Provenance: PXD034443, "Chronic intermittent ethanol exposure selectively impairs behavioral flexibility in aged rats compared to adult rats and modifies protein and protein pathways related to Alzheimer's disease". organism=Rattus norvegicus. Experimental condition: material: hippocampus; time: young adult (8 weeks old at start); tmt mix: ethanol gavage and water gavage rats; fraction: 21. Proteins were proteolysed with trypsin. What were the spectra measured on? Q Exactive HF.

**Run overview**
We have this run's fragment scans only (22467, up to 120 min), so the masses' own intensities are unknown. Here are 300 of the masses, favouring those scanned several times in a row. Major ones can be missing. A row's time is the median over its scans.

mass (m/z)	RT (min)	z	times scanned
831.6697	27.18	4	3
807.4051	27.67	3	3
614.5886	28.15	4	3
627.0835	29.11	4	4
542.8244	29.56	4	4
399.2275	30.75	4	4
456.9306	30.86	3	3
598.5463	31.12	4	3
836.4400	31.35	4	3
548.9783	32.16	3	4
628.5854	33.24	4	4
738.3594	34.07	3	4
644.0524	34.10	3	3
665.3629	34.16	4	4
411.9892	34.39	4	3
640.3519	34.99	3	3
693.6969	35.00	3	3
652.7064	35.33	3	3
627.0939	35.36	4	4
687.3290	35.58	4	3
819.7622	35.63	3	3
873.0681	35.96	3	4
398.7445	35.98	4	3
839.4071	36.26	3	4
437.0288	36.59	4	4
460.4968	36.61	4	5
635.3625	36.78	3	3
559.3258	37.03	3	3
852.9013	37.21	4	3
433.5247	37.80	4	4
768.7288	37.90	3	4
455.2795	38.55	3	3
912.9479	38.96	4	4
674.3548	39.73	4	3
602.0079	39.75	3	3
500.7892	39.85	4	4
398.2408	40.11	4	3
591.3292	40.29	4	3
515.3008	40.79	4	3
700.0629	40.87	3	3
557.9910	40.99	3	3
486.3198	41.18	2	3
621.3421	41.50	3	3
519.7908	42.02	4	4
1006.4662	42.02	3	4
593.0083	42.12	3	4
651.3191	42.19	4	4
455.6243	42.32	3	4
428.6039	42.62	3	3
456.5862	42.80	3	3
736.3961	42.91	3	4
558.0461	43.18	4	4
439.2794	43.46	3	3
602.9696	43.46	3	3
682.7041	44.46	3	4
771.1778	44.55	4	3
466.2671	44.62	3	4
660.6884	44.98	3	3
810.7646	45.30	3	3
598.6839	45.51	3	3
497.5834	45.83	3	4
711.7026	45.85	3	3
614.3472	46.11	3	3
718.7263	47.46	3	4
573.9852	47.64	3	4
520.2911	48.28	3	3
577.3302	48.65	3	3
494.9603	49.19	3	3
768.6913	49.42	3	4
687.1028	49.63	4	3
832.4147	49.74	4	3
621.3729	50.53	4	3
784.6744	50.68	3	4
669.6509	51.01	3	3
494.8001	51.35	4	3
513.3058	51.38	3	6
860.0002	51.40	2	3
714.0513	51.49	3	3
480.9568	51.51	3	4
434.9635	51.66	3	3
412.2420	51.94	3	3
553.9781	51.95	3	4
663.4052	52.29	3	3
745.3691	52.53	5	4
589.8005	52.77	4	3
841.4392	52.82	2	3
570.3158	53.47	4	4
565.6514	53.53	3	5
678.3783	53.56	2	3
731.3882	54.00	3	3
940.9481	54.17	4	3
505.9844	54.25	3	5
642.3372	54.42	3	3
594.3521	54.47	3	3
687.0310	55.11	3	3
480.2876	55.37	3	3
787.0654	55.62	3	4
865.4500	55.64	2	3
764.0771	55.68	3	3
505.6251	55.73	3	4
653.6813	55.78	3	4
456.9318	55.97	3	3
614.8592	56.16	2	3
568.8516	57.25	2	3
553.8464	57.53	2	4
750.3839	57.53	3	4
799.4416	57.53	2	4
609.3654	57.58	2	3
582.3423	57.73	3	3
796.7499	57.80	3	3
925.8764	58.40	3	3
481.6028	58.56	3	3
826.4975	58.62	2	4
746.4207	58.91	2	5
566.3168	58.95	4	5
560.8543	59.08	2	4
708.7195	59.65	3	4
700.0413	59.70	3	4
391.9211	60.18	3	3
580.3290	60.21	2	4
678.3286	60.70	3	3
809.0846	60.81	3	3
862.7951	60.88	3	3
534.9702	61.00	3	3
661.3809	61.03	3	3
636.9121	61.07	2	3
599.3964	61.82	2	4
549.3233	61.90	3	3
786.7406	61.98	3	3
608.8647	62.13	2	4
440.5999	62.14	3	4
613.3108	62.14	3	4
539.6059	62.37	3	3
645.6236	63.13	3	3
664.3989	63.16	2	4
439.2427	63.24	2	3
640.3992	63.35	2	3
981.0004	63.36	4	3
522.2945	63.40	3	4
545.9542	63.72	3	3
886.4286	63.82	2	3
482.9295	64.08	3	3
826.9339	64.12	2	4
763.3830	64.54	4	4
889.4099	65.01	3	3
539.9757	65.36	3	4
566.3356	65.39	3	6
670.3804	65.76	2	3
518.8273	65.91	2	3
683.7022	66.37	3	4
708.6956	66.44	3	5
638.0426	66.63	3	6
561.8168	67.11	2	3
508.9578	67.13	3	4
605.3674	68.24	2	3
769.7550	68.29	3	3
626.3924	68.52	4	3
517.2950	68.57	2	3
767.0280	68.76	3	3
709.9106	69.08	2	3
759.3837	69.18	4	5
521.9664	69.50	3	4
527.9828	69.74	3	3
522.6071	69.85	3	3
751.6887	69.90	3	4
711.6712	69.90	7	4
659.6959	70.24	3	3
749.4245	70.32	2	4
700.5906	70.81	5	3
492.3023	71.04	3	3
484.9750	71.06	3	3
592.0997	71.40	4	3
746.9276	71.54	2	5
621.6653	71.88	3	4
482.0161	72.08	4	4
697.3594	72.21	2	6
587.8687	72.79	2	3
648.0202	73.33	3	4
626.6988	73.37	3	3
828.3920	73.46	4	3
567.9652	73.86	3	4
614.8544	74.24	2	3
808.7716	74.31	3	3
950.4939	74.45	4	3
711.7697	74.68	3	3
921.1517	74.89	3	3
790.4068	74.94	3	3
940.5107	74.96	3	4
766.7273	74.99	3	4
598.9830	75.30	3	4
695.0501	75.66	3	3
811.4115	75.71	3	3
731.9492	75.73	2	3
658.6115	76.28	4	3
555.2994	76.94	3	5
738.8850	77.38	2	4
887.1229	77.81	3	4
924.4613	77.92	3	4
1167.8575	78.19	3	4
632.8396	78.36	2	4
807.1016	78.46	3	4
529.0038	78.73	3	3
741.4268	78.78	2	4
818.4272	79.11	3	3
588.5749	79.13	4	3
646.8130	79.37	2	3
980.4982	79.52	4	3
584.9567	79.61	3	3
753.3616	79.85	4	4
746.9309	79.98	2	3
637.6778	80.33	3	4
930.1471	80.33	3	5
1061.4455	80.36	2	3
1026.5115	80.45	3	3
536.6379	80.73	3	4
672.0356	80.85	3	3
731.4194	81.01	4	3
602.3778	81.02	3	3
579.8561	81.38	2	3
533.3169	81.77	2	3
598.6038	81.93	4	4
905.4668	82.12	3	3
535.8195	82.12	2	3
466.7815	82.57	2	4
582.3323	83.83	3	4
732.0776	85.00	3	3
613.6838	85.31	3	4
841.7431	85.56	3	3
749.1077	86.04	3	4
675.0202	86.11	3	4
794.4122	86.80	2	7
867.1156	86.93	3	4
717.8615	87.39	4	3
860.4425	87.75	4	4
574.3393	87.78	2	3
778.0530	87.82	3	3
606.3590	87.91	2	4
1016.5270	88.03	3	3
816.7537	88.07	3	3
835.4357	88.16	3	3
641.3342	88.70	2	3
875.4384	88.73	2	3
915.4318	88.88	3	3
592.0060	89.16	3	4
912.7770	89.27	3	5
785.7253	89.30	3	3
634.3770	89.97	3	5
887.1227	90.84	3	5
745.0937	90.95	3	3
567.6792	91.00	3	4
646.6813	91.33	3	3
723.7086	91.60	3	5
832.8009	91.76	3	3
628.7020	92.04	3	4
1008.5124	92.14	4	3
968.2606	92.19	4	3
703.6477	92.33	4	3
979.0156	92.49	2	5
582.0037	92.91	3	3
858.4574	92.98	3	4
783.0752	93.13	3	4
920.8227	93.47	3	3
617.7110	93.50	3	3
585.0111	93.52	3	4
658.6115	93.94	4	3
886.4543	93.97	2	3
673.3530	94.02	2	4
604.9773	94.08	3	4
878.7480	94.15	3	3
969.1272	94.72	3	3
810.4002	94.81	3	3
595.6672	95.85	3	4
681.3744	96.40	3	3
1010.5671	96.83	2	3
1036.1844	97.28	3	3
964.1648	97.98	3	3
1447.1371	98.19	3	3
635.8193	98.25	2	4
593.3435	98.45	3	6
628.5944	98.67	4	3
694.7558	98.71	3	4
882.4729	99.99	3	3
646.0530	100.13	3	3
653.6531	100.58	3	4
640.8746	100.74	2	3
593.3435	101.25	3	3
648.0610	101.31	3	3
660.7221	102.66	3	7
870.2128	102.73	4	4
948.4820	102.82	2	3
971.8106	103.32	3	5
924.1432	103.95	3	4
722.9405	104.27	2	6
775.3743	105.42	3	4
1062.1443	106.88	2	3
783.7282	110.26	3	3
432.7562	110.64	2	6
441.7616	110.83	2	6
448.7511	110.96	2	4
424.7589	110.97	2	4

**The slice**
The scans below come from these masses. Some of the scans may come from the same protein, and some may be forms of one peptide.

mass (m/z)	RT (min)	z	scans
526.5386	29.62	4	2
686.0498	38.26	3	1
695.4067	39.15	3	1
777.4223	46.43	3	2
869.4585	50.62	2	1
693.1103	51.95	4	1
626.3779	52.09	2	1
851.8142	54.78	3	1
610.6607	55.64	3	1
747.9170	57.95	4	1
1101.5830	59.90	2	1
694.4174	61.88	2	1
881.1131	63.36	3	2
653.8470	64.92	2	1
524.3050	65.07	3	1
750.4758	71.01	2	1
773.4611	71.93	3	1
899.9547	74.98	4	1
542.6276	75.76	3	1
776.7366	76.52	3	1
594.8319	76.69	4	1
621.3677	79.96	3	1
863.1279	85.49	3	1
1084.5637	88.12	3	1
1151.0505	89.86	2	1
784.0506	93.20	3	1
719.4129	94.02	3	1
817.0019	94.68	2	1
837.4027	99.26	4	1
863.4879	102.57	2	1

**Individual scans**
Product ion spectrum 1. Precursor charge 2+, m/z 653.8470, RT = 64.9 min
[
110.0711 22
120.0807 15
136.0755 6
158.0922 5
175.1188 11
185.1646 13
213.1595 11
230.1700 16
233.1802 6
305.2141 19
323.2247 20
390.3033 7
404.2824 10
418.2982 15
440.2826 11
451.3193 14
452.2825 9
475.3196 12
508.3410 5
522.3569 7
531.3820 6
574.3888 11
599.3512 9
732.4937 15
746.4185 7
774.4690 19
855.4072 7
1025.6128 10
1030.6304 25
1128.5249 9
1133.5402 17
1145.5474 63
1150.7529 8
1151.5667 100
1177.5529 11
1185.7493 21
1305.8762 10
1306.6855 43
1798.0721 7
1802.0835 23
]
Interpreted peaks: immonium F 120.08, y1-NH3 158.09, y1 175.12, intact tag 305.21, b1 452.28, b2 599.35, b3 746.42, y7 855.41, precursor 1306.69
First choice: (+304.21)-FFFSNQGR, probability 90%

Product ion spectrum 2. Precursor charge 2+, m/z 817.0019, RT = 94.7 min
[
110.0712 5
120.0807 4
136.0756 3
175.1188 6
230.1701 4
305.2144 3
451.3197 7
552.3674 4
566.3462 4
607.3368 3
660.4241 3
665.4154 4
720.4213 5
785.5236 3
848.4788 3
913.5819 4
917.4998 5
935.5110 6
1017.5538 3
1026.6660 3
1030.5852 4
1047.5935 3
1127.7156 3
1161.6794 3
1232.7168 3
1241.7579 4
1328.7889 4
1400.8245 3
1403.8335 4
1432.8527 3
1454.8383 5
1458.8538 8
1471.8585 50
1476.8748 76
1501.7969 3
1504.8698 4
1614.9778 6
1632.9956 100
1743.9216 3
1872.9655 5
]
Interpreted peaks: y1 175.12, intact tag 305.21, b3 607.34, b4 720.42, y7 785.52, b5 848.48, y8 913.58, b6-H2O 917.50, b6 935.51, y9 1026.67, b7-H2O 1030.59, y10 1127.72, b8 1161.68, b9 1232.72, y11 1241.76, precursor 1633.00
First choice: (+304.21)-SNTIQSIIAIIR, probability 99%

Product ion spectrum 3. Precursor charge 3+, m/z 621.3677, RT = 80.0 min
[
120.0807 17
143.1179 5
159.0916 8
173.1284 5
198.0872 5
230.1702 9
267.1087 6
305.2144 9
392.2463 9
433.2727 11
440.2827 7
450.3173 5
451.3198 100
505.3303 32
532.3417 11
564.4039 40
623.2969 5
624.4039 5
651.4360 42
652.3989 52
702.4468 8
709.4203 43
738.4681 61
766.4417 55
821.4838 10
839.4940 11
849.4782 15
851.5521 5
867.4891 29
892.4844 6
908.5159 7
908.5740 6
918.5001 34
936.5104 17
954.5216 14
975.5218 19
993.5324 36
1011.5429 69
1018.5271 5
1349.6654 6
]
Interpreted peaks: immonium F 120.08, intact tag 305.21, b1 392.25, y1 451.32, b2 505.33, y2 564.40, a3 624.40, y3 651.44, b3 652.40, b4 709.42, y4 738.47, b5 766.44, a6 839.49, b6-H2O 849.48, y5 851.55, b6 867.49, y6 908.57, b7-H2O 936.51, b7 954.52, b8-H2O 993.53, b8 1011.54
First choice: (+304.21)-SLFGGTSGLSSLK(+304.21), probability 99%

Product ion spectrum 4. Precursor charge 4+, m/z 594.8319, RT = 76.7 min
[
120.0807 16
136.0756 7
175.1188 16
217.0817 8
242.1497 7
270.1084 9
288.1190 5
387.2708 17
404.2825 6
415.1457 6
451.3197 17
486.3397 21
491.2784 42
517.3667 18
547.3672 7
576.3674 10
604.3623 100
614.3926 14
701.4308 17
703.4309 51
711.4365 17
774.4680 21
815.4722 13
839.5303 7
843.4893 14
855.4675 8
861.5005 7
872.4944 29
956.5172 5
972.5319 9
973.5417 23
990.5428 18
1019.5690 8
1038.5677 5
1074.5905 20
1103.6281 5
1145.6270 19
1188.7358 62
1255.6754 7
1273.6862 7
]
Interpreted peaks: y1 175.12, int SE 217.08, int IQ 242.15, int ASE-H2O 270.11, int ASE 288.12, y3 387.27, y4 486.34, b2 491.28, a3 576.37, b3 604.36, y5 614.39, y6 701.43, b4 703.43, b5 774.47, y7 815.47, b6-H2O 843.49, y8-NH3 855.47, b6 861.50, y8 872.49, y9-NH3 956.52, b7-H2O 972.53, y9 973.54, b7 990.54, y10 1074.59, b8 1103.63, y11 1145.63, y12-H2O 1255.68, y12 1273.69
First choice: (+304.21)-GELVASEIQATTGNSQVLVR, probability 99%

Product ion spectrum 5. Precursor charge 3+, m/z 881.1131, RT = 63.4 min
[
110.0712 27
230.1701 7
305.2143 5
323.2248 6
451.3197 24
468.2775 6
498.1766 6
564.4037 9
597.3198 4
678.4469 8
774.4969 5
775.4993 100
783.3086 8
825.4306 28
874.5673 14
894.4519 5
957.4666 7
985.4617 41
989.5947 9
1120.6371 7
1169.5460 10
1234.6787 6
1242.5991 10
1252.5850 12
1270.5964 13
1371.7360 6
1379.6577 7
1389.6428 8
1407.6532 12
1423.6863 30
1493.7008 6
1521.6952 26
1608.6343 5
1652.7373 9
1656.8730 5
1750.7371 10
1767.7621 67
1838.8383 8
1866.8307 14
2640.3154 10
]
Interpreted peaks: immonium H 110.07, intact tag 305.21, y1 451.32, b1 468.28, int HNMD 498.18, y2 564.40, b2 597.32, y3 678.45, y4 775.50, b4 825.43, y5 874.57, a5 957.47, b5 985.46, y6 989.59, y7 1120.64, b7 1169.55, y8 1234.68, a8 1242.60, b8-H2O 1252.59, b8 1270.60, y9 1371.74, a9 1379.66, b9-H2O 1389.64, b9 1407.65, a10 1493.70, b10 1521.70, b11 1652.74, y12 1656.87, b12-NH3 1750.74, b12 1767.76, a13 1838.84, b13 1866.83
First choice: (+304.21)-YEDIC(+57.02)PSTHNMDVPNIK(+304.21), probability 99%

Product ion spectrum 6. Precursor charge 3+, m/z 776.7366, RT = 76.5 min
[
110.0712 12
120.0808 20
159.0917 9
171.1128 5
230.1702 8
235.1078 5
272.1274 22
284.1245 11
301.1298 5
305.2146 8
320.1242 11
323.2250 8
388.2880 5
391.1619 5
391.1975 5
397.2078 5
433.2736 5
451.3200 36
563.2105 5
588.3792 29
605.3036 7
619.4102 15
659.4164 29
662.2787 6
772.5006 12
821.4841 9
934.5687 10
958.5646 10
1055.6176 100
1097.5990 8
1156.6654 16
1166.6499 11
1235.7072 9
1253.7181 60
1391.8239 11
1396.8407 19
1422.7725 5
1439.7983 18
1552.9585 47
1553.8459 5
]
Interpreted peaks: immonium H 110.07, immonium F 120.08, immonium W 159.09, b3 272.13, int PGE 284.12, int NW 301.13, intact tag 305.21, int GDF 320.12, int FGDA 391.16, int PGEI 397.21, y1 451.32, y2 588.38, int PGEIAH 605.30, y3 659.42, b7 662.28, y4 772.50, y6 958.56, y7 1055.62, y8 1156.67, y9-H2O 1235.71, y9 1253.72, y10-NH3 1422.77, y10 1439.80, y11 1553.85
First choice: VGDFGDAINWPTPGEIAHK(+304.21), probability 99%

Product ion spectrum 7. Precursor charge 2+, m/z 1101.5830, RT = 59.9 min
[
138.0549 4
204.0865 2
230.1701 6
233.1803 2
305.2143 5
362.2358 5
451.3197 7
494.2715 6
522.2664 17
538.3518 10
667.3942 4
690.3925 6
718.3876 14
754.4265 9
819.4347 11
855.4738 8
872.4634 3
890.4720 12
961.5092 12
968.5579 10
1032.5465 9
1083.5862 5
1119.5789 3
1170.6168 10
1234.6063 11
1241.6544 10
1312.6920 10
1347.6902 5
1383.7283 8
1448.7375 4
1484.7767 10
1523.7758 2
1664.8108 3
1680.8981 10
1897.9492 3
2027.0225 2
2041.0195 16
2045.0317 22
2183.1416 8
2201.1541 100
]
Interpreted peaks: intact tag 305.21, b1 362.24, y1 451.32, a2 494.27, b2 522.27, y2 538.35, y3 667.39, a4 690.39, b4 718.39, y4 754.43, b5 819.43, y5 855.47, b6-H2O 872.46, b6 890.47, b7 961.51, y6 968.56, b8 1032.55, y7 1083.59, b9 1119.58, y8 1170.62, b10 1234.61, y9 1241.65, y10 1312.69, b11 1347.69, y11 1383.73, b12 1448.74, y12 1484.78, b14 1664.81, y14 1680.90
First choice: (+304.21)-GC(+57.02)PVTAAASDLTSESK(+304.21), probability 99%

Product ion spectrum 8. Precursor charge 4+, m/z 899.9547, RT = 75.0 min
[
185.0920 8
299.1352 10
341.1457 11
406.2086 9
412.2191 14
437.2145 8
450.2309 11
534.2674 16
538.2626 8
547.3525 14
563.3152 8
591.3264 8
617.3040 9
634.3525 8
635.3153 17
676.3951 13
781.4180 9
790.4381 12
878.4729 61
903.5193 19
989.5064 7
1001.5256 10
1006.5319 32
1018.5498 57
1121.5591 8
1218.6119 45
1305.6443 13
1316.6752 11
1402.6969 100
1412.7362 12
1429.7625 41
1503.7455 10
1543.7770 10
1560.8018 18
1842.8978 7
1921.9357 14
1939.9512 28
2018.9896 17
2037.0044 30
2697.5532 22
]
Interpreted peaks: int PS 185.09, int PSN 299.14, int PDQ 341.15, int PPPN 406.21, int PSNL 412.22, int PPNQ 437.21, y4 450.23, int PPPNQ 534.27, int PPNQT 538.26, b2 547.35, y5 563.32, y6 634.35, int PPPNQT 635.32, b3 676.40, y7 781.42, b4 790.44, y8 878.47, b5 903.52, y9-NH3 989.51, b6-NH3 1001.53, y9 1006.53, b6 1018.55, y10 1121.56, y11 1218.61, y12 1305.64, b9 1316.68, y13 1402.70, b10-NH3 1412.74, b10 1429.76, y14 1503.75, b11-NH3 1543.78, b11 1560.80, y17 1842.90, y18-H2O 1921.94, y18 1939.95, y19-H2O 2018.99, y19 2037.00
First choice: NK(+304.21)ENLDPSNLMPPPNQTPSPDQPFALSTSR, probability 98%

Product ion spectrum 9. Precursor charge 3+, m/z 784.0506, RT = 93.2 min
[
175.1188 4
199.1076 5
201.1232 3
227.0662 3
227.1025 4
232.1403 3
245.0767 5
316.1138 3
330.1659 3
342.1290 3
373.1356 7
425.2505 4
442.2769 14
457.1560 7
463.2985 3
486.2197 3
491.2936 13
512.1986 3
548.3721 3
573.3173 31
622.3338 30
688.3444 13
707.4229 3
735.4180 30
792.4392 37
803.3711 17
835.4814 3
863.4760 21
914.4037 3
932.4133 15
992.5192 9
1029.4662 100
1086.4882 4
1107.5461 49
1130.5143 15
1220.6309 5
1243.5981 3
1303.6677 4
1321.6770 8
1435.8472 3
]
Interpreted peaks: y1 175.12, int TP 199.11, int ED-H2O 227.07, int PE 227.10, y2 232.14, int ED 245.08, int AED 316.11, int DLT 330.17, int PED 342.13, int GAED 373.14, y4-NH3 425.25, y4 442.28, int PEDD 457.16, a1 463.30, b1 491.29, y5 573.32, b2 622.33, y6 688.34, a3 707.42, b3 735.42, b4 792.44, y7 803.37, a5 835.48, b5 863.48, y8-H2O 914.40, y8 932.41, b6 992.52, y9 1029.47, b7 1107.55, y10 1130.51, b8 1220.63, y11 1243.60, b9-H2O 1303.67, b9 1321.68
First choice: (+304.21)-WMLGAEDLTPEDDMPIGR, probability 99%

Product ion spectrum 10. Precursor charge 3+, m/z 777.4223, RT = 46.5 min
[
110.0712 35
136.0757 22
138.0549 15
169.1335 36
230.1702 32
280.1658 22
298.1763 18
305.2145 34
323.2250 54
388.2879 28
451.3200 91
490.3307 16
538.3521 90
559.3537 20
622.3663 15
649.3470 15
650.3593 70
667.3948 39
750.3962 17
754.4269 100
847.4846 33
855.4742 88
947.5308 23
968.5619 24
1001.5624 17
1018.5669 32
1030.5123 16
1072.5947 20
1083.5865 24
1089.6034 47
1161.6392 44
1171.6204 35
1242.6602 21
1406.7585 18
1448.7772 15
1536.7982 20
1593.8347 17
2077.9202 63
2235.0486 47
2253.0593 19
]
Against scan 7, this peptide measures about 128.09 Da heavier. Recurring here: scan 7's y1, y2, y3, y4, y5, y6 and y7. Moved by the same mass: that scan's b1 to 490.33 (b2 here), b2 to 650.36 (b3 here), b5 to 947.53 (b6 here), b6 to 1018.57 (b7 here), b7 to 1089.60 (b8 here).
Interpreted peaks: int PVT-H2O 280.17, int PVT 298.18, intact tag 305.21, y1 451.32, b2 490.33, y2 538.35, a3 622.37, b3 650.36, y3 667.39, y4 754.43, y5 855.47, b6 947.53, y6 968.56, b7 1018.57, y7 1083.59, b8 1089.60
First choice: K(+304.21)GC(+57.02)PVTAAASDLTSESK(+304.21), probability 95%

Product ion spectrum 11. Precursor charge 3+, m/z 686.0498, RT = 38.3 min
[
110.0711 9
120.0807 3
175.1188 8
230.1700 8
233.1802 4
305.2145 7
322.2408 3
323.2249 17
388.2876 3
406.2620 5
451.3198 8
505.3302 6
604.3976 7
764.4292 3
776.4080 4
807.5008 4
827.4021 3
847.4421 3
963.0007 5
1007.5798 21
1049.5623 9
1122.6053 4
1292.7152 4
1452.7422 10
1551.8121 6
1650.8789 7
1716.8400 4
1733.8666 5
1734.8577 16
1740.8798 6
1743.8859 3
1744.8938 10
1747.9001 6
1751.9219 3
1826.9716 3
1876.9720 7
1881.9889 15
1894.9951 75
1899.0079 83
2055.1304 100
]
Interpreted peaks: immonium F 120.08, y1 175.12, intact tag 305.21, b1 406.26, y4 807.50, y11 1650.88
First choice: (+304.21)-TQFENPVEEAK(+304.21)R, probability 90%

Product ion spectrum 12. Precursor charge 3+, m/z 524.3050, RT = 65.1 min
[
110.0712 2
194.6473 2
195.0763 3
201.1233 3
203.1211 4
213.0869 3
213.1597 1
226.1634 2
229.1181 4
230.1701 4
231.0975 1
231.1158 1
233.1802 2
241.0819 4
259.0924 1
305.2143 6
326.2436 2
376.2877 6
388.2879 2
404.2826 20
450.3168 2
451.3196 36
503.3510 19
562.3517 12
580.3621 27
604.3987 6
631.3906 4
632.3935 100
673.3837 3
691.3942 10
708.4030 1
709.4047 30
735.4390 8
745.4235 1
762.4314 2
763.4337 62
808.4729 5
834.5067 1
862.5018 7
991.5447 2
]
Interpreted peaks: int VE-CO 201.12, int MV-CO 203.12, y1++ 226.16, int VE 229.12, int EE-CO 231.10, int MV 231.12, int EE-H2O 241.08, int EE 259.09, intact tag 305.21, a1 376.29, b1 404.28, y1 451.32, b2 503.35, y2-H2O 562.35, y2 580.36, a3 604.40, b3 632.39, y3-H2O 691.39, y3 709.40, a4 735.44, b4-H2O 745.42, b4 763.43, y4 808.47, a5 834.51, b5 862.50, b6 991.54
First choice: (+304.21)-VVEMVEEK(+304.21), probability 99%

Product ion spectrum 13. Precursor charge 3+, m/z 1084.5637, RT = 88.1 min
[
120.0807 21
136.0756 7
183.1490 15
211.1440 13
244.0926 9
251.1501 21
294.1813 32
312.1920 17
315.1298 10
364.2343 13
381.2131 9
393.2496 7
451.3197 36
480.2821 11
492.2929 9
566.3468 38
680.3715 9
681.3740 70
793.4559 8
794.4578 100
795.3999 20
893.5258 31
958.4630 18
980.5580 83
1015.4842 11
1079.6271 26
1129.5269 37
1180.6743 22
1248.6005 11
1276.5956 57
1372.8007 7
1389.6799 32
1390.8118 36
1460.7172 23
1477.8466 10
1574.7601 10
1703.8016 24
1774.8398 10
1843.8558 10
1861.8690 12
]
Interpreted peaks: immonium F 120.08, immonium Y 136.08, int PL-CO 183.15, int PL 211.14, int NE 244.09, b2 251.15, int PLT-H2O 294.18, int PLT 312.19, int ANE 315.13, b3 364.23, y1 451.32, b4 492.29, y2 566.35, b6 680.37, y3 681.37, y4 794.46, b7 795.40, y5 893.53, b8 958.46, y6 980.56, b9 1015.48, y7 1079.63, b10 1129.53, y8 1180.67, a11 1248.60, b11 1276.60, y10-H2O 1372.80, b12 1389.68, y10 1390.81, b13 1460.72, y11 1477.85, b14 1574.76, b15 1703.80, b16 1774.84, b17-H2O 1843.86, b17 1861.87
First choice: LHLQSTDYGNFLANEASPLTVSVIDDK(+304.21), probability 99%

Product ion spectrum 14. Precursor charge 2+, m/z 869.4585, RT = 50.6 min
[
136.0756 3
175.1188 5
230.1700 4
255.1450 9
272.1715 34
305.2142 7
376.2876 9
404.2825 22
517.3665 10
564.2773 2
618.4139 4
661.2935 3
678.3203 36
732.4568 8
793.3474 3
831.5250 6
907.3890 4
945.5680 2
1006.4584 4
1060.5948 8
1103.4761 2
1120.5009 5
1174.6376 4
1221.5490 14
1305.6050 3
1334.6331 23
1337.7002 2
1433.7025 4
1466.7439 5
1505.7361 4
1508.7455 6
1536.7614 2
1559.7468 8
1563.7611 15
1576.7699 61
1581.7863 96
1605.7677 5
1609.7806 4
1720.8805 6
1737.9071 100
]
Interpreted peaks: immonium Y 136.08, y1 175.12, y2-NH3 255.15, y2 272.17, intact tag 305.21, a1 376.29, b1 404.28, b2 517.37, y4 564.28, b3 618.41, y5-NH3 661.29, y5 678.32, b4 732.46, y6 793.35, b5 831.53, y7 907.39, b6 945.57, y8 1006.46, b7 1060.59, y9-NH3 1103.48, y9 1120.50, b8 1174.64, y10 1221.55, y11 1334.63, b9 1337.70, b10 1466.74, precursor 1737.91
First choice: (+304.21)-VITNVNDNYEPR, probability 99%

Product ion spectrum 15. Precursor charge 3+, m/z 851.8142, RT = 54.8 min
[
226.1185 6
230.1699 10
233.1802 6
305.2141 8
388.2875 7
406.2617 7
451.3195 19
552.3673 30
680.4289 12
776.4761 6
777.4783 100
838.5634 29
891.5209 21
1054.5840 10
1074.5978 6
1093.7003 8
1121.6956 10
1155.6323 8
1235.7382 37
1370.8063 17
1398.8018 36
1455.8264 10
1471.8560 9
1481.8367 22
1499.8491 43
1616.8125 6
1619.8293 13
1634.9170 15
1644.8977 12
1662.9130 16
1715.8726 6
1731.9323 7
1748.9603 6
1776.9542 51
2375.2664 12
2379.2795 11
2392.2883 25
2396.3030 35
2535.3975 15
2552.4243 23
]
Interpreted peaks: int PQ 226.12, intact tag 305.21, b1 406.26, y1 451.32, y2 552.37, y3 680.43, y4 777.48, b2 838.56, y5 891.52, y6 1054.58, y12++ 1074.60, a4 1093.70, b4 1121.70, y7 1155.63, b5 1235.74, a6 1370.81, b6 1398.80, a7 1471.86, b7-H2O 1481.84, b7 1499.85, a8 1634.92, b8-H2O 1644.90, b8 1662.91, y11 1715.87, a9 1748.96, b9 1776.95
First choice: (+304.21)-TK(+304.21)PWNYTYNPQTK(+304.21), probability 99%

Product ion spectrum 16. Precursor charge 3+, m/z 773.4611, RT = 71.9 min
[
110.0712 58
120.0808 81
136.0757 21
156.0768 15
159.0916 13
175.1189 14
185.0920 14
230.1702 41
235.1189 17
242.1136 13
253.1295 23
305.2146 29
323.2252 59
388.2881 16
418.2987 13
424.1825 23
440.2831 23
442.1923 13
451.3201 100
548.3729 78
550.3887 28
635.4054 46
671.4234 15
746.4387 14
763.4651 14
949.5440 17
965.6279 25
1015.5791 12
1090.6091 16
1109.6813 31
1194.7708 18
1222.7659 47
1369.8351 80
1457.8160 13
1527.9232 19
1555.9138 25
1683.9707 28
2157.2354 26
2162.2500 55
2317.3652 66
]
Interpreted peaks: immonium F 120.08, immonium W 159.09, int SP 185.09, intact tag 305.21, b1 418.30, y1 451.32, y2 548.37, y3 635.41, y4-NH3 746.44, y4 763.47, y5 949.54, b3 965.63, b5 1109.68, a6 1194.77, b6 1222.77, b7 1369.84, a8 1527.92, b8 1555.91, b9 1683.97
First choice: (+304.21)-LK(+304.21)DGSLFWQSPK(+304.21), probability 99%

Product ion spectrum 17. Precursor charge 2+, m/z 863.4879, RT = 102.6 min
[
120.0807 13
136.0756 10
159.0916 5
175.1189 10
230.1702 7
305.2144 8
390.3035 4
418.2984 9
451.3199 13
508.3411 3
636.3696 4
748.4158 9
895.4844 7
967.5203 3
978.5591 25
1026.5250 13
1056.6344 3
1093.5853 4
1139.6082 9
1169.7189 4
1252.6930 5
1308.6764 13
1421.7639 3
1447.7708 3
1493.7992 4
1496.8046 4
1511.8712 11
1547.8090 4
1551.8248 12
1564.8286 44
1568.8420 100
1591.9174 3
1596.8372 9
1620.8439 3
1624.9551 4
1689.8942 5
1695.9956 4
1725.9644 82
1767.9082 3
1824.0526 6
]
Interpreted peaks: immonium F 120.08, immonium W 159.09, y1 175.12, intact tag 305.21, a1 390.30, b1 418.30, b4 748.42, b5 895.48, y7 978.56, b6 1026.53, y8 1093.59, b7 1139.61, b8 1252.69, y10 1308.68, precursor 1725.96
First choice: (+304.21)-LSQDFMILWLR, probability 99%

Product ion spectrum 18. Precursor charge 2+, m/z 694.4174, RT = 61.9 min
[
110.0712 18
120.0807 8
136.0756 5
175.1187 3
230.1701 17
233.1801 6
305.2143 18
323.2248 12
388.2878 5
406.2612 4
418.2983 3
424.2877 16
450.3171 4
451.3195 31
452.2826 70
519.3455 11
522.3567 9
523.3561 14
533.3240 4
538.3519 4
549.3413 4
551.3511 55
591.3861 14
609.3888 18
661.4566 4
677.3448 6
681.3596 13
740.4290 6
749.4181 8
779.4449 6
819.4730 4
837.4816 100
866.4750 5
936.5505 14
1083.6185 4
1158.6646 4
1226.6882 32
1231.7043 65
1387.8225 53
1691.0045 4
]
Interpreted peaks: immonium F 120.08, intact tag 305.21, a1 424.29, y1 451.32, b1 452.28, y2 522.36, a2 523.36, b2 551.35, y3 609.39, y4 740.43, b4 779.44, y5-H2O 819.47, y5 837.48, b5 866.48, y6 936.55, precursor 1387.82
First choice: (+304.21)-FVPMSAK(+304.21), probability 99%

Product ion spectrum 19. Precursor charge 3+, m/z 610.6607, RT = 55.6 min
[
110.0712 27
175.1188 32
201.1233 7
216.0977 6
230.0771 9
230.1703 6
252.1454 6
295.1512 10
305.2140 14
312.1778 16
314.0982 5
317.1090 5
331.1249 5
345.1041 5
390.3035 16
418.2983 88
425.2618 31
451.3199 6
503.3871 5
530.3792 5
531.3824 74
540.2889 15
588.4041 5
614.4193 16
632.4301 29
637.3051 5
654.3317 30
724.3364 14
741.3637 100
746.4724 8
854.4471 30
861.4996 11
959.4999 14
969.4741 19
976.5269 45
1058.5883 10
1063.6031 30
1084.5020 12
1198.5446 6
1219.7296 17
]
Interpreted peaks: immonium H 110.07, y1 175.12, int LS 201.12, int TN 216.10, int ND 230.08, y2-NH3 295.15, intact tag 305.21, y2 312.18, int SND 317.11, int TND 331.12, int NDD 345.10, a1 390.30, b1 418.30, y3 425.26, a2 503.39, b2 531.38, y4 540.29, b3-H2O 614.42, b3 632.43, y5-NH3 637.31, y5 654.33, y6-NH3 724.34, y6 741.36, b4 746.47, y7 854.45, b5 861.50, b6-NH3 959.50, y8 969.47, b6 976.53, y9 1084.50, y10 1198.54
First choice: (+304.21)-LLTNDDLSNDIHR, probability 99%

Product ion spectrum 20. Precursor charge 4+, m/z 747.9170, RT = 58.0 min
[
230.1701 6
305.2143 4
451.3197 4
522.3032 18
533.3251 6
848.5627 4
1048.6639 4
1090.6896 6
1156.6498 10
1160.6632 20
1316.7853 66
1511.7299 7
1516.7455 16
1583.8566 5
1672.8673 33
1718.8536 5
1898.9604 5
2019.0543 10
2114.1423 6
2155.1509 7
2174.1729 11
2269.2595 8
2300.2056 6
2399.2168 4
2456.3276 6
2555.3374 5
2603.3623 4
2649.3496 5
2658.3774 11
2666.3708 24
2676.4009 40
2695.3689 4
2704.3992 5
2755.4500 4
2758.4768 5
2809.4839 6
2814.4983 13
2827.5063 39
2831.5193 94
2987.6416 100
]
Interpreted peaks: intact tag 305.21, y1 451.32, b2 533.33, y4 848.56, y6 1090.69, y8 1316.79, b9 1672.87, b11 1898.96, y15 2456.33
First choice: (+304.21)-LDADK(+304.21)YENDPELEQIRK(+304.21), probability 90%

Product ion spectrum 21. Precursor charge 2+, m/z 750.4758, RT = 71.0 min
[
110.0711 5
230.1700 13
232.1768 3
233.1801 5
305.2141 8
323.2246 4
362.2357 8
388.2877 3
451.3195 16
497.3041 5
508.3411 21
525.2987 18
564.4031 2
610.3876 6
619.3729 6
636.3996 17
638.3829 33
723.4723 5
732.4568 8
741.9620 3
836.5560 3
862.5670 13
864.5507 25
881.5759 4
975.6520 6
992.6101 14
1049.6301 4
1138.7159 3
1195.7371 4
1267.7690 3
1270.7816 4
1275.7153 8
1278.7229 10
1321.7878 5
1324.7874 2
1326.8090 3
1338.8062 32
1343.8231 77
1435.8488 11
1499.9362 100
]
Interpreted peaks: intact tag 305.21, b1 362.24, y1 451.32, a2 497.30, y2 508.34, b2 525.30, a3 610.39, y3-NH3 619.37, y3 636.40, b3 638.38, y4-NH3 732.46, precursor-NH3++ 741.96, a5 836.56, y5 862.57, b5 864.55, y6 975.65, b6 992.61, b7 1049.63, y7 1138.72, precursor 1499.94
First choice: (+304.21)-GYLLLQGK(+304.21), probability 99%

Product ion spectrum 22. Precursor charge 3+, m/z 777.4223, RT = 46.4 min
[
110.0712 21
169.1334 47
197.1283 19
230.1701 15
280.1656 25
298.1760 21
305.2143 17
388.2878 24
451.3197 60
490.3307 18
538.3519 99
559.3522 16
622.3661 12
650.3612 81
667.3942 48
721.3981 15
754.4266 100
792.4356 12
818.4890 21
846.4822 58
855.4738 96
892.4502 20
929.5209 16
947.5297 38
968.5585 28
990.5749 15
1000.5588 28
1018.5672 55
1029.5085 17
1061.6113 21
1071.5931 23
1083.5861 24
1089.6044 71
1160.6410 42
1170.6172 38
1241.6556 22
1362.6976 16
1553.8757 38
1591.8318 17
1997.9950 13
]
The same precursor as scan 10 and at about the same time. Shared peaks include scan 10's b8, y1, y2, y3, y4, y5, y6 and y7.
Interpreted peaks: int PV-CO 169.13, int PV 197.13, int PVT-H2O 280.17, int PVT 298.18, intact tag 305.21, y1 451.32, b2 490.33, y2 538.35, a3 622.37, b3 650.36, y3 667.39, y4 754.43, a5 818.49, b5 846.48, y5 855.47, b6-H2O 929.52, b6 947.53, y6 968.56, a7 990.57, b7-H2O 1000.56, b7 1018.57, a8 1061.61, b8-H2O 1071.59, y7 1083.59, b8 1089.60, b9 1160.64, y8 1170.62, y9 1241.66, b11 1362.70
First choice: K(+304.21)GC(+57.02)PVTAAASDLTSESK(+304.21), probability 99%

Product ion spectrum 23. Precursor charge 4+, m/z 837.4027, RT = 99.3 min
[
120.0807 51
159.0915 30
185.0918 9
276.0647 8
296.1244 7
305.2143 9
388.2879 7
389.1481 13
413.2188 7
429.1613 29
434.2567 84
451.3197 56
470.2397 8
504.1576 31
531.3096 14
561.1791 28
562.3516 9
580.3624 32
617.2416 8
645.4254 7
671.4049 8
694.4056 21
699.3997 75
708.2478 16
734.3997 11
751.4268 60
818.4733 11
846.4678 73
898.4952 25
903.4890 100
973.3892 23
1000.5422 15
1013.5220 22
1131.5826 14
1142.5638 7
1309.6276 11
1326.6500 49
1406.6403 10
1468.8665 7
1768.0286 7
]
Interpreted peaks: immonium F 120.08, immonium W 159.09, int PS 185.09, int C(+57.02)D 276.06, intact tag 305.21, int C(+57.02)DL 389.15, int PPAF 413.22, int DPSE 429.16, b1 434.26, y1 451.32, int PPAFG 470.24, int PMC(+57.02)D 504.16, b2 531.31, y2-H2O 562.35, y2 580.36, int PMC(+57.02)DL 617.24, a4 671.40, y3 694.41, b4 699.40, y4-NH3 734.40, y4 751.43, a5 818.47, b5 846.47, y5 898.50, b6 903.49, b7 1000.54, y6 1013.52, b8 1131.58, y7 1142.56, y9-NH3 1309.63, y9 1326.65, b10 1406.64
First choice: (+304.21)-EPPAFGPMC(+57.02)DLLWSDPSEDFGNEK(+304.21), probability 99%

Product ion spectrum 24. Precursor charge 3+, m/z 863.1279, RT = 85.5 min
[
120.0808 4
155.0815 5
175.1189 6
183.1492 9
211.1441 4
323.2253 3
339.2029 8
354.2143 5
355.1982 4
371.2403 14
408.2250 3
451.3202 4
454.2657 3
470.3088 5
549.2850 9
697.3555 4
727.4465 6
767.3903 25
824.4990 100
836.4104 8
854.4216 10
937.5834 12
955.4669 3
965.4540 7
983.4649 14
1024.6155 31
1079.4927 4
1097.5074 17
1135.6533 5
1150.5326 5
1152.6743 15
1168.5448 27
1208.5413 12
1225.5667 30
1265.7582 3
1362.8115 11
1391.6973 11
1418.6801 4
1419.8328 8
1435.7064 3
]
Interpreted peaks: immonium F 120.08, int GP 155.08, y1 175.12, int PL-CO 183.15, int PL 211.14, int PLQ 339.20, y3-NH3 354.21, int SLPG 355.20, y3 371.24, int PGTVV 454.27, y4 470.31, b2 549.29, y7 727.45, b4 767.39, y8 824.50, b5-H2O 836.41, b5 854.42, y9 937.58, a6 955.47, b6-H2O 965.45, b6 983.46, y10 1024.62, b7-H2O 1079.49, b7 1097.51, y11-NH3 1135.65, b8-H2O 1150.53, y11 1152.67, b8 1168.54, b9-NH3 1208.54, b9 1225.57, y12 1265.76, y13 1362.81, b11-NH3 1418.68, y14 1419.83, b11 1435.71
First choice: (+304.21)-EDFASENAGPLQSLPGTVVPVR, probability 99%

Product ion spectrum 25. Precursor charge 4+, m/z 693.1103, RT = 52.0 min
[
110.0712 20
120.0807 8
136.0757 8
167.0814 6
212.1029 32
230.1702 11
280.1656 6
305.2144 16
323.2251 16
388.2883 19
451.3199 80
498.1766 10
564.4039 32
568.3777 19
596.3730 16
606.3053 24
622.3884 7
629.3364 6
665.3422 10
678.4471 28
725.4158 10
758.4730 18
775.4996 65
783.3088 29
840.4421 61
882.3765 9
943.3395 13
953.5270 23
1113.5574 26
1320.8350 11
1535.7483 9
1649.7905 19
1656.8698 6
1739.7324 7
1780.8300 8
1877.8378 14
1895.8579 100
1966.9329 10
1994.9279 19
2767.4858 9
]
Relative to scan 5, the neutral mass is about 128.09 Da heavier. Recurring here: scan 5's y1, y2, y3, y4 and y12. Moved by the same mass: that scan's b1 to 596.37 (b2 here), b2 to 725.42 (b3 here), b4 to 953.53 (b5 here), b5 to 1113.56 (b6 here), b9 to 1535.75 (b10 here).
Interpreted peaks: immonium H 110.07, immonium Y 136.08, int PN 212.10, intact tag 305.21, y1 451.32, int HNMD 498.18, y2 564.40, a2 568.38, b2 596.37, y13+++ 606.31, y3 678.45, b3 725.42, y4-NH3 758.47, y4 775.50, b4 840.44, b5 953.53, b6 1113.56, b10 1535.75, b11 1649.79, y12 1656.87, b12 1780.83, b13-H2O 1877.84, b13 1895.86, a14 1966.93, b14 1994.93
First choice: K(+304.21)YEDIC(+57.02)PSTHNMDVPNIK(+304.21), probability 60%; alternatively (+304.21)-KYEDIC(+57.02)PSTHNMDVPNIK(+304.21), probability 40%
The peaks do not settle the modification site.

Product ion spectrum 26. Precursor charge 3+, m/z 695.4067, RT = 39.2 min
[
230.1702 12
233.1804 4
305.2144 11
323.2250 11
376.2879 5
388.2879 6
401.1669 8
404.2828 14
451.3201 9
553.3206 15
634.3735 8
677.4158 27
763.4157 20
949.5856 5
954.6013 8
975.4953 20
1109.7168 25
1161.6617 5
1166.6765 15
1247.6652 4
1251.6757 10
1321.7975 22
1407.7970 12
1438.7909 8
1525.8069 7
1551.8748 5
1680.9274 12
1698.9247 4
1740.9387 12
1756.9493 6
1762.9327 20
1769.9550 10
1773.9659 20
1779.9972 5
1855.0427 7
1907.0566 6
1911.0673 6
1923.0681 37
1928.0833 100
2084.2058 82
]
Interpreted peaks: intact tag 305.21, a1 376.29, b1 404.28, y1 451.32, b3 634.37, y3 677.42, b4 763.42, b6 975.50, y4 1109.72, y6 1321.80, b7 1407.80, y9 1680.93, precursor 2084.21
First choice: (+304.21)-VTEEPDK(+304.21)PEK(+304.21), probability 99%

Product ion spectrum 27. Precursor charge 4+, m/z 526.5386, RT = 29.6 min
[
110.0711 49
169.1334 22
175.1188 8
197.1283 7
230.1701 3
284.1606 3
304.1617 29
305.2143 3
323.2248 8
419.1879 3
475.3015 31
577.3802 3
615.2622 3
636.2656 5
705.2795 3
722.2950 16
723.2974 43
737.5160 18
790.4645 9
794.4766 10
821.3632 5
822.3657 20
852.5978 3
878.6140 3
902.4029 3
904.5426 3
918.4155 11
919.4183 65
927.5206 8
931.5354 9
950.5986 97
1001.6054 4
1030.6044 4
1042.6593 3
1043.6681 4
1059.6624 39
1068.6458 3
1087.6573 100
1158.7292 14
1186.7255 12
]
Interpreted peaks: immonium H 110.07, y1 175.12, int PVS 284.16, y2 304.16, intact tag 305.21, y3 419.19, b3++ 475.30, int PVSSED 615.26, y6 722.30, b1 737.52, y7 821.36, y8 918.42, b4-H2O 1068.65
First choice: (+304.21)-K(+304.21)PDHVPVSSEDER, probability 99%

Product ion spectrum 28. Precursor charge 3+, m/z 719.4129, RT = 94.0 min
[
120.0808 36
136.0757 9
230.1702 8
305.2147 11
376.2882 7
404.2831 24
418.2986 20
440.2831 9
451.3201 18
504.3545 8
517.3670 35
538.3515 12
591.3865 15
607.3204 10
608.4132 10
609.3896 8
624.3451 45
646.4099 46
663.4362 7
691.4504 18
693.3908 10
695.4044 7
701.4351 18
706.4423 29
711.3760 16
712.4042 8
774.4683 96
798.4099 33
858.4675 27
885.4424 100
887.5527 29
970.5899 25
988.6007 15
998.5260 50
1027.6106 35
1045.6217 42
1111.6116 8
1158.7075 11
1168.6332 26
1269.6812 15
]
Interpreted peaks: intact tag 305.21, b1 418.30, b2 517.37, y6-NH3 607.32, y6 624.35, b3 646.41, y7 711.38, b4 774.47, y8 798.41, y9 885.44, b5 887.55, b6-H2O 970.59, b6 988.60, y10 998.53, b7-H2O 1027.61, b7 1045.62, y11 1111.61, b8 1158.71, y12 1168.63, y13 1269.68
First choice: (+304.21)-LVEQLTGLISSSPGPPTR, probability 99%

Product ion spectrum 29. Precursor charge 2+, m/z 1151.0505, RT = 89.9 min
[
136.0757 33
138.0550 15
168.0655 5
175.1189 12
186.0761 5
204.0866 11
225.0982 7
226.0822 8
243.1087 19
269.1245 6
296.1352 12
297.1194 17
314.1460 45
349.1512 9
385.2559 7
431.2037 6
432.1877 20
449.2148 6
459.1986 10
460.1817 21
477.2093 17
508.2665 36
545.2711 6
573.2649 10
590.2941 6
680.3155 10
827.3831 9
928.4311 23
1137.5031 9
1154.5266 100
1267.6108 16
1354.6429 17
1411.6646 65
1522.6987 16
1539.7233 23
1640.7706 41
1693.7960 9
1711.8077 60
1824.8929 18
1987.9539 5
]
Interpreted peaks: immonium Y 136.08, y1 175.12, b2-H2O 225.10, b2-NH3 226.08, b2 243.11, b3-H2O 296.14, b3-NH3 297.12, b3 314.15, int NAY 349.15, a4 449.21, b4-H2O 459.20, b4-NH3 460.18, b4 477.21, y3 508.27, b5-NH3 573.26, b5 590.29, y5 680.32, y6 827.38, y7 928.43, y9-NH3 1137.50, y9 1154.53, y10 1267.61, y11 1354.64, y12 1411.66, y13-NH3 1522.70, y13 1539.72, y14 1640.77, y15-H2O 1693.80, y15 1711.81, y16 1824.89, y17 1987.95
First choice: QNAYIATQGSLPETFGDFWR, probability 99%

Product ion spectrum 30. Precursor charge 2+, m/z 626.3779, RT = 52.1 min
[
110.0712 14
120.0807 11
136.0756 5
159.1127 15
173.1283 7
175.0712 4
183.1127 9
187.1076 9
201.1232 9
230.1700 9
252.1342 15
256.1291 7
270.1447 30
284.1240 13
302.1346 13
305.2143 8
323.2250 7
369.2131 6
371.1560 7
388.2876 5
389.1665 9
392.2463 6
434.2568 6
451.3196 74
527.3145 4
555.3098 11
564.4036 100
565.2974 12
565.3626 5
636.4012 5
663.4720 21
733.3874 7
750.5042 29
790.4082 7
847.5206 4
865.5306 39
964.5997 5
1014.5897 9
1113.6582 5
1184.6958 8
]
Interpreted peaks: int SV-CO 159.11, a2 173.13, int SS 175.07, b2-H2O 183.11, int SV 187.11, b2 201.12, b3-H2O 270.14, int SVD-H2O 284.12, int SVD 302.13, intact tag 305.21, b4-H2O 369.21, int SSVD 389.17, y1 451.32, y2 564.40, y3 663.47, y4 750.50, y5-H2O 847.52, y5 865.53, y6 964.60
First choice: LSSVDSVLK(+304.21), probability 99%

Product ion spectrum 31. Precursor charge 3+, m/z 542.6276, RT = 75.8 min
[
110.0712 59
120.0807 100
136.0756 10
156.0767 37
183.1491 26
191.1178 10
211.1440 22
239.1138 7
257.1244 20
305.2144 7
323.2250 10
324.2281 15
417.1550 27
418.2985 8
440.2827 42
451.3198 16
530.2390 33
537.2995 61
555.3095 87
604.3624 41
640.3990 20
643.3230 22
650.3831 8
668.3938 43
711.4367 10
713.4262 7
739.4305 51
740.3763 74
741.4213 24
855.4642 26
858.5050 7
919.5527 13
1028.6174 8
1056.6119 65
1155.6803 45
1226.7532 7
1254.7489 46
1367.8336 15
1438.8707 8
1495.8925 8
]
Interpreted peaks: immonium H 110.07, immonium F 120.08, immonium Y 136.08, y1 156.08, int PL-CO 183.15, int PL 211.14, y2-H2O 239.11, y2 257.12, intact tag 305.21, int PLL 324.23, y3 417.16, a1 440.28, y4 530.24, b2-H2O 537.30, b2 555.31, a3 640.40, y5 643.32, b3-H2O 650.38, b3 668.39, a4 711.44, b4 739.43, y6 740.38
First choice: (+304.21)-YSIAFPLLC(+57.02)TH, probability 99%

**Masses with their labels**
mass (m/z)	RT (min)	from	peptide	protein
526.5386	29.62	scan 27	(+304.21)-K(+304.21)PDHVPVSSEDER	Uba6
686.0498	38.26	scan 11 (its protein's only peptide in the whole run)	(+304.21)-TQFENPVEEAK(+304.21)R	Magi3 (rests on one peptide)
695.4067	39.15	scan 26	(+304.21)-VTEEPDK(+304.21)PEK(+304.21)	Hivep2
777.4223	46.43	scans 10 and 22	K(+304.21)GC(+57.02)PVTAAASDLTSESK(+304.21)	Hccs
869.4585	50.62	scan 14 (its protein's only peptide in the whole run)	(+304.21)-VITNVNDNYEPR	C1qb (rests on one peptide)
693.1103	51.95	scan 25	K(+304.21)YEDIC(+57.02)PSTHNMDVPNIK(+304.21) (site uncertain)	Eif5a
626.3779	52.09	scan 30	LSSVDSVLK(+304.21)	Nckap1
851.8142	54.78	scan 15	(+304.21)-TK(+304.21)PWNYTYNPQTK(+304.21)	Gyg1
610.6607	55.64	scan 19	(+304.21)-LLTNDDLSNDIHR	Cyp7b1
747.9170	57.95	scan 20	(+304.21)-LDADK(+304.21)YENDPELEQIRK(+304.21)	Adi1
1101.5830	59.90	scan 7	(+304.21)-GC(+57.02)PVTAAASDLTSESK(+304.21)	Hccs
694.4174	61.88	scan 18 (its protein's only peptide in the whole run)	(+304.21)-FVPMSAK(+304.21)	Serpina3n (rests on one peptide)
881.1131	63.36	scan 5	(+304.21)-YEDIC(+57.02)PSTHNMDVPNIK(+304.21)	Eif5a
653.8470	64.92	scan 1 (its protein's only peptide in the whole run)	(+304.21)-FFFSNQGR	Ndufaf1 (rests on one peptide)
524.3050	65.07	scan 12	(+304.21)-VVEMVEEK(+304.21)	Larp1
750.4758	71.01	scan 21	(+304.21)-GYLLLQGK(+304.21)	Cyp7b1
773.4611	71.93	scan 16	(+304.21)-LK(+304.21)DGSLFWQSPK(+304.21)	Uba6
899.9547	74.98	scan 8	NK(+304.21)ENLDPSNLMPPPNQTPSPDQPFALSTSR	Hccs
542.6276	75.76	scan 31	(+304.21)-YSIAFPLLC(+57.02)TH	Nckap1
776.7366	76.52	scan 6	VGDFGDAINWPTPGEIAHK(+304.21)	Larp1
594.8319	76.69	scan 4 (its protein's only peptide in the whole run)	(+304.21)-GELVASEIQATTGNSQVLVR	Rdh11 (rests on one peptide)
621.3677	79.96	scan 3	(+304.21)-SLFGGTSGLSSLK(+304.21)	Hectd4
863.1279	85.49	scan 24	(+304.21)-EDFASENAGPLQSLPGTVVPVR	Hivep2
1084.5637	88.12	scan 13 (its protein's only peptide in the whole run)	LHLQSTDYGNFLANEASPLTVSVIDDK(+304.21)	Atp6v0d1 (rests on one peptide)
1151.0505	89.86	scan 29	QNAYIATQGSLPETFGDFWR	Ptprd
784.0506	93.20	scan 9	(+304.21)-WMLGAEDLTPEDDMPIGR	Ptprd
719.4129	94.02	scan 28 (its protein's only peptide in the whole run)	(+304.21)-LVEQLTGLISSSPGPPTR	Heatr5b (rests on one peptide)
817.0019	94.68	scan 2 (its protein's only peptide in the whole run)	(+304.21)-SNTIQSIIAIIR	Gnai1 (or a close relative) (rests on one peptide)
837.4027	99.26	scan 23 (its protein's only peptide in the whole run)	(+304.21)-EPPAFGPMC(+57.02)DLLWSDPSEDFGNEK(+304.21)	Ppp3cb (rests on one peptide)
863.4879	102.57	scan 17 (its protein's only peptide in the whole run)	(+304.21)-LSQDFMILWLR	Nhlrc3 (rests on one peptide)

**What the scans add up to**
- Scans 5 and 25: 2 peptides of Eukaryotic translation initiation factor 5A-1 (Eif5a, Q3T1J1). These scans cover residues 68-85 of its 154 residues.
- Scans 6 and 12: 2 peptides of La ribonucleoprotein 1, translational regulator (Larp1, A0A8I6GJC3). These scans cover residues 272-290 and 573-580 of its 1204 residues.
- Scans 7, 8, 10 and 22: 3 peptides of Holocytochrome c-type synthase (Hccs, D3ZL85). These scans cover residues 39-55 and 81-110 of its 274 residues.
- Scans 9 and 29: 2 peptides of protein-tyrosine-phosphatase (Ptprd, A0ABK0LD14). These scans cover residues 272-289 and 1439-1458 of its 1929 residues.
- Scans 16 and 27: 2 peptides of Ubiquitin-like modifier activating enzyme 6 (Uba6, A0ABK0LTY5). These scans cover residues 992-1003 and 1074-1086 of its 1317 residues.
- Scans 19 and 21: 2 peptides of 25-hydroxycholesterol 7-alpha-hydroxylase (Cyp7b1, Q63688). These scans cover residues 33-53 of its 414 residues.
- Scans 24 and 26: 2 peptides of Human immunodeficiency virus type I enhancer-binding protein 2 homolog (Hivep2, Q00900). These scans cover residues 890-899 and 1311-1332 of its 2437 residues.
- Scans 30 and 31: 2 peptides of Nck-associated protein 1 (Nckap1, P55161). These scans cover residues 565-575 and 897-905 of its 1128 residues.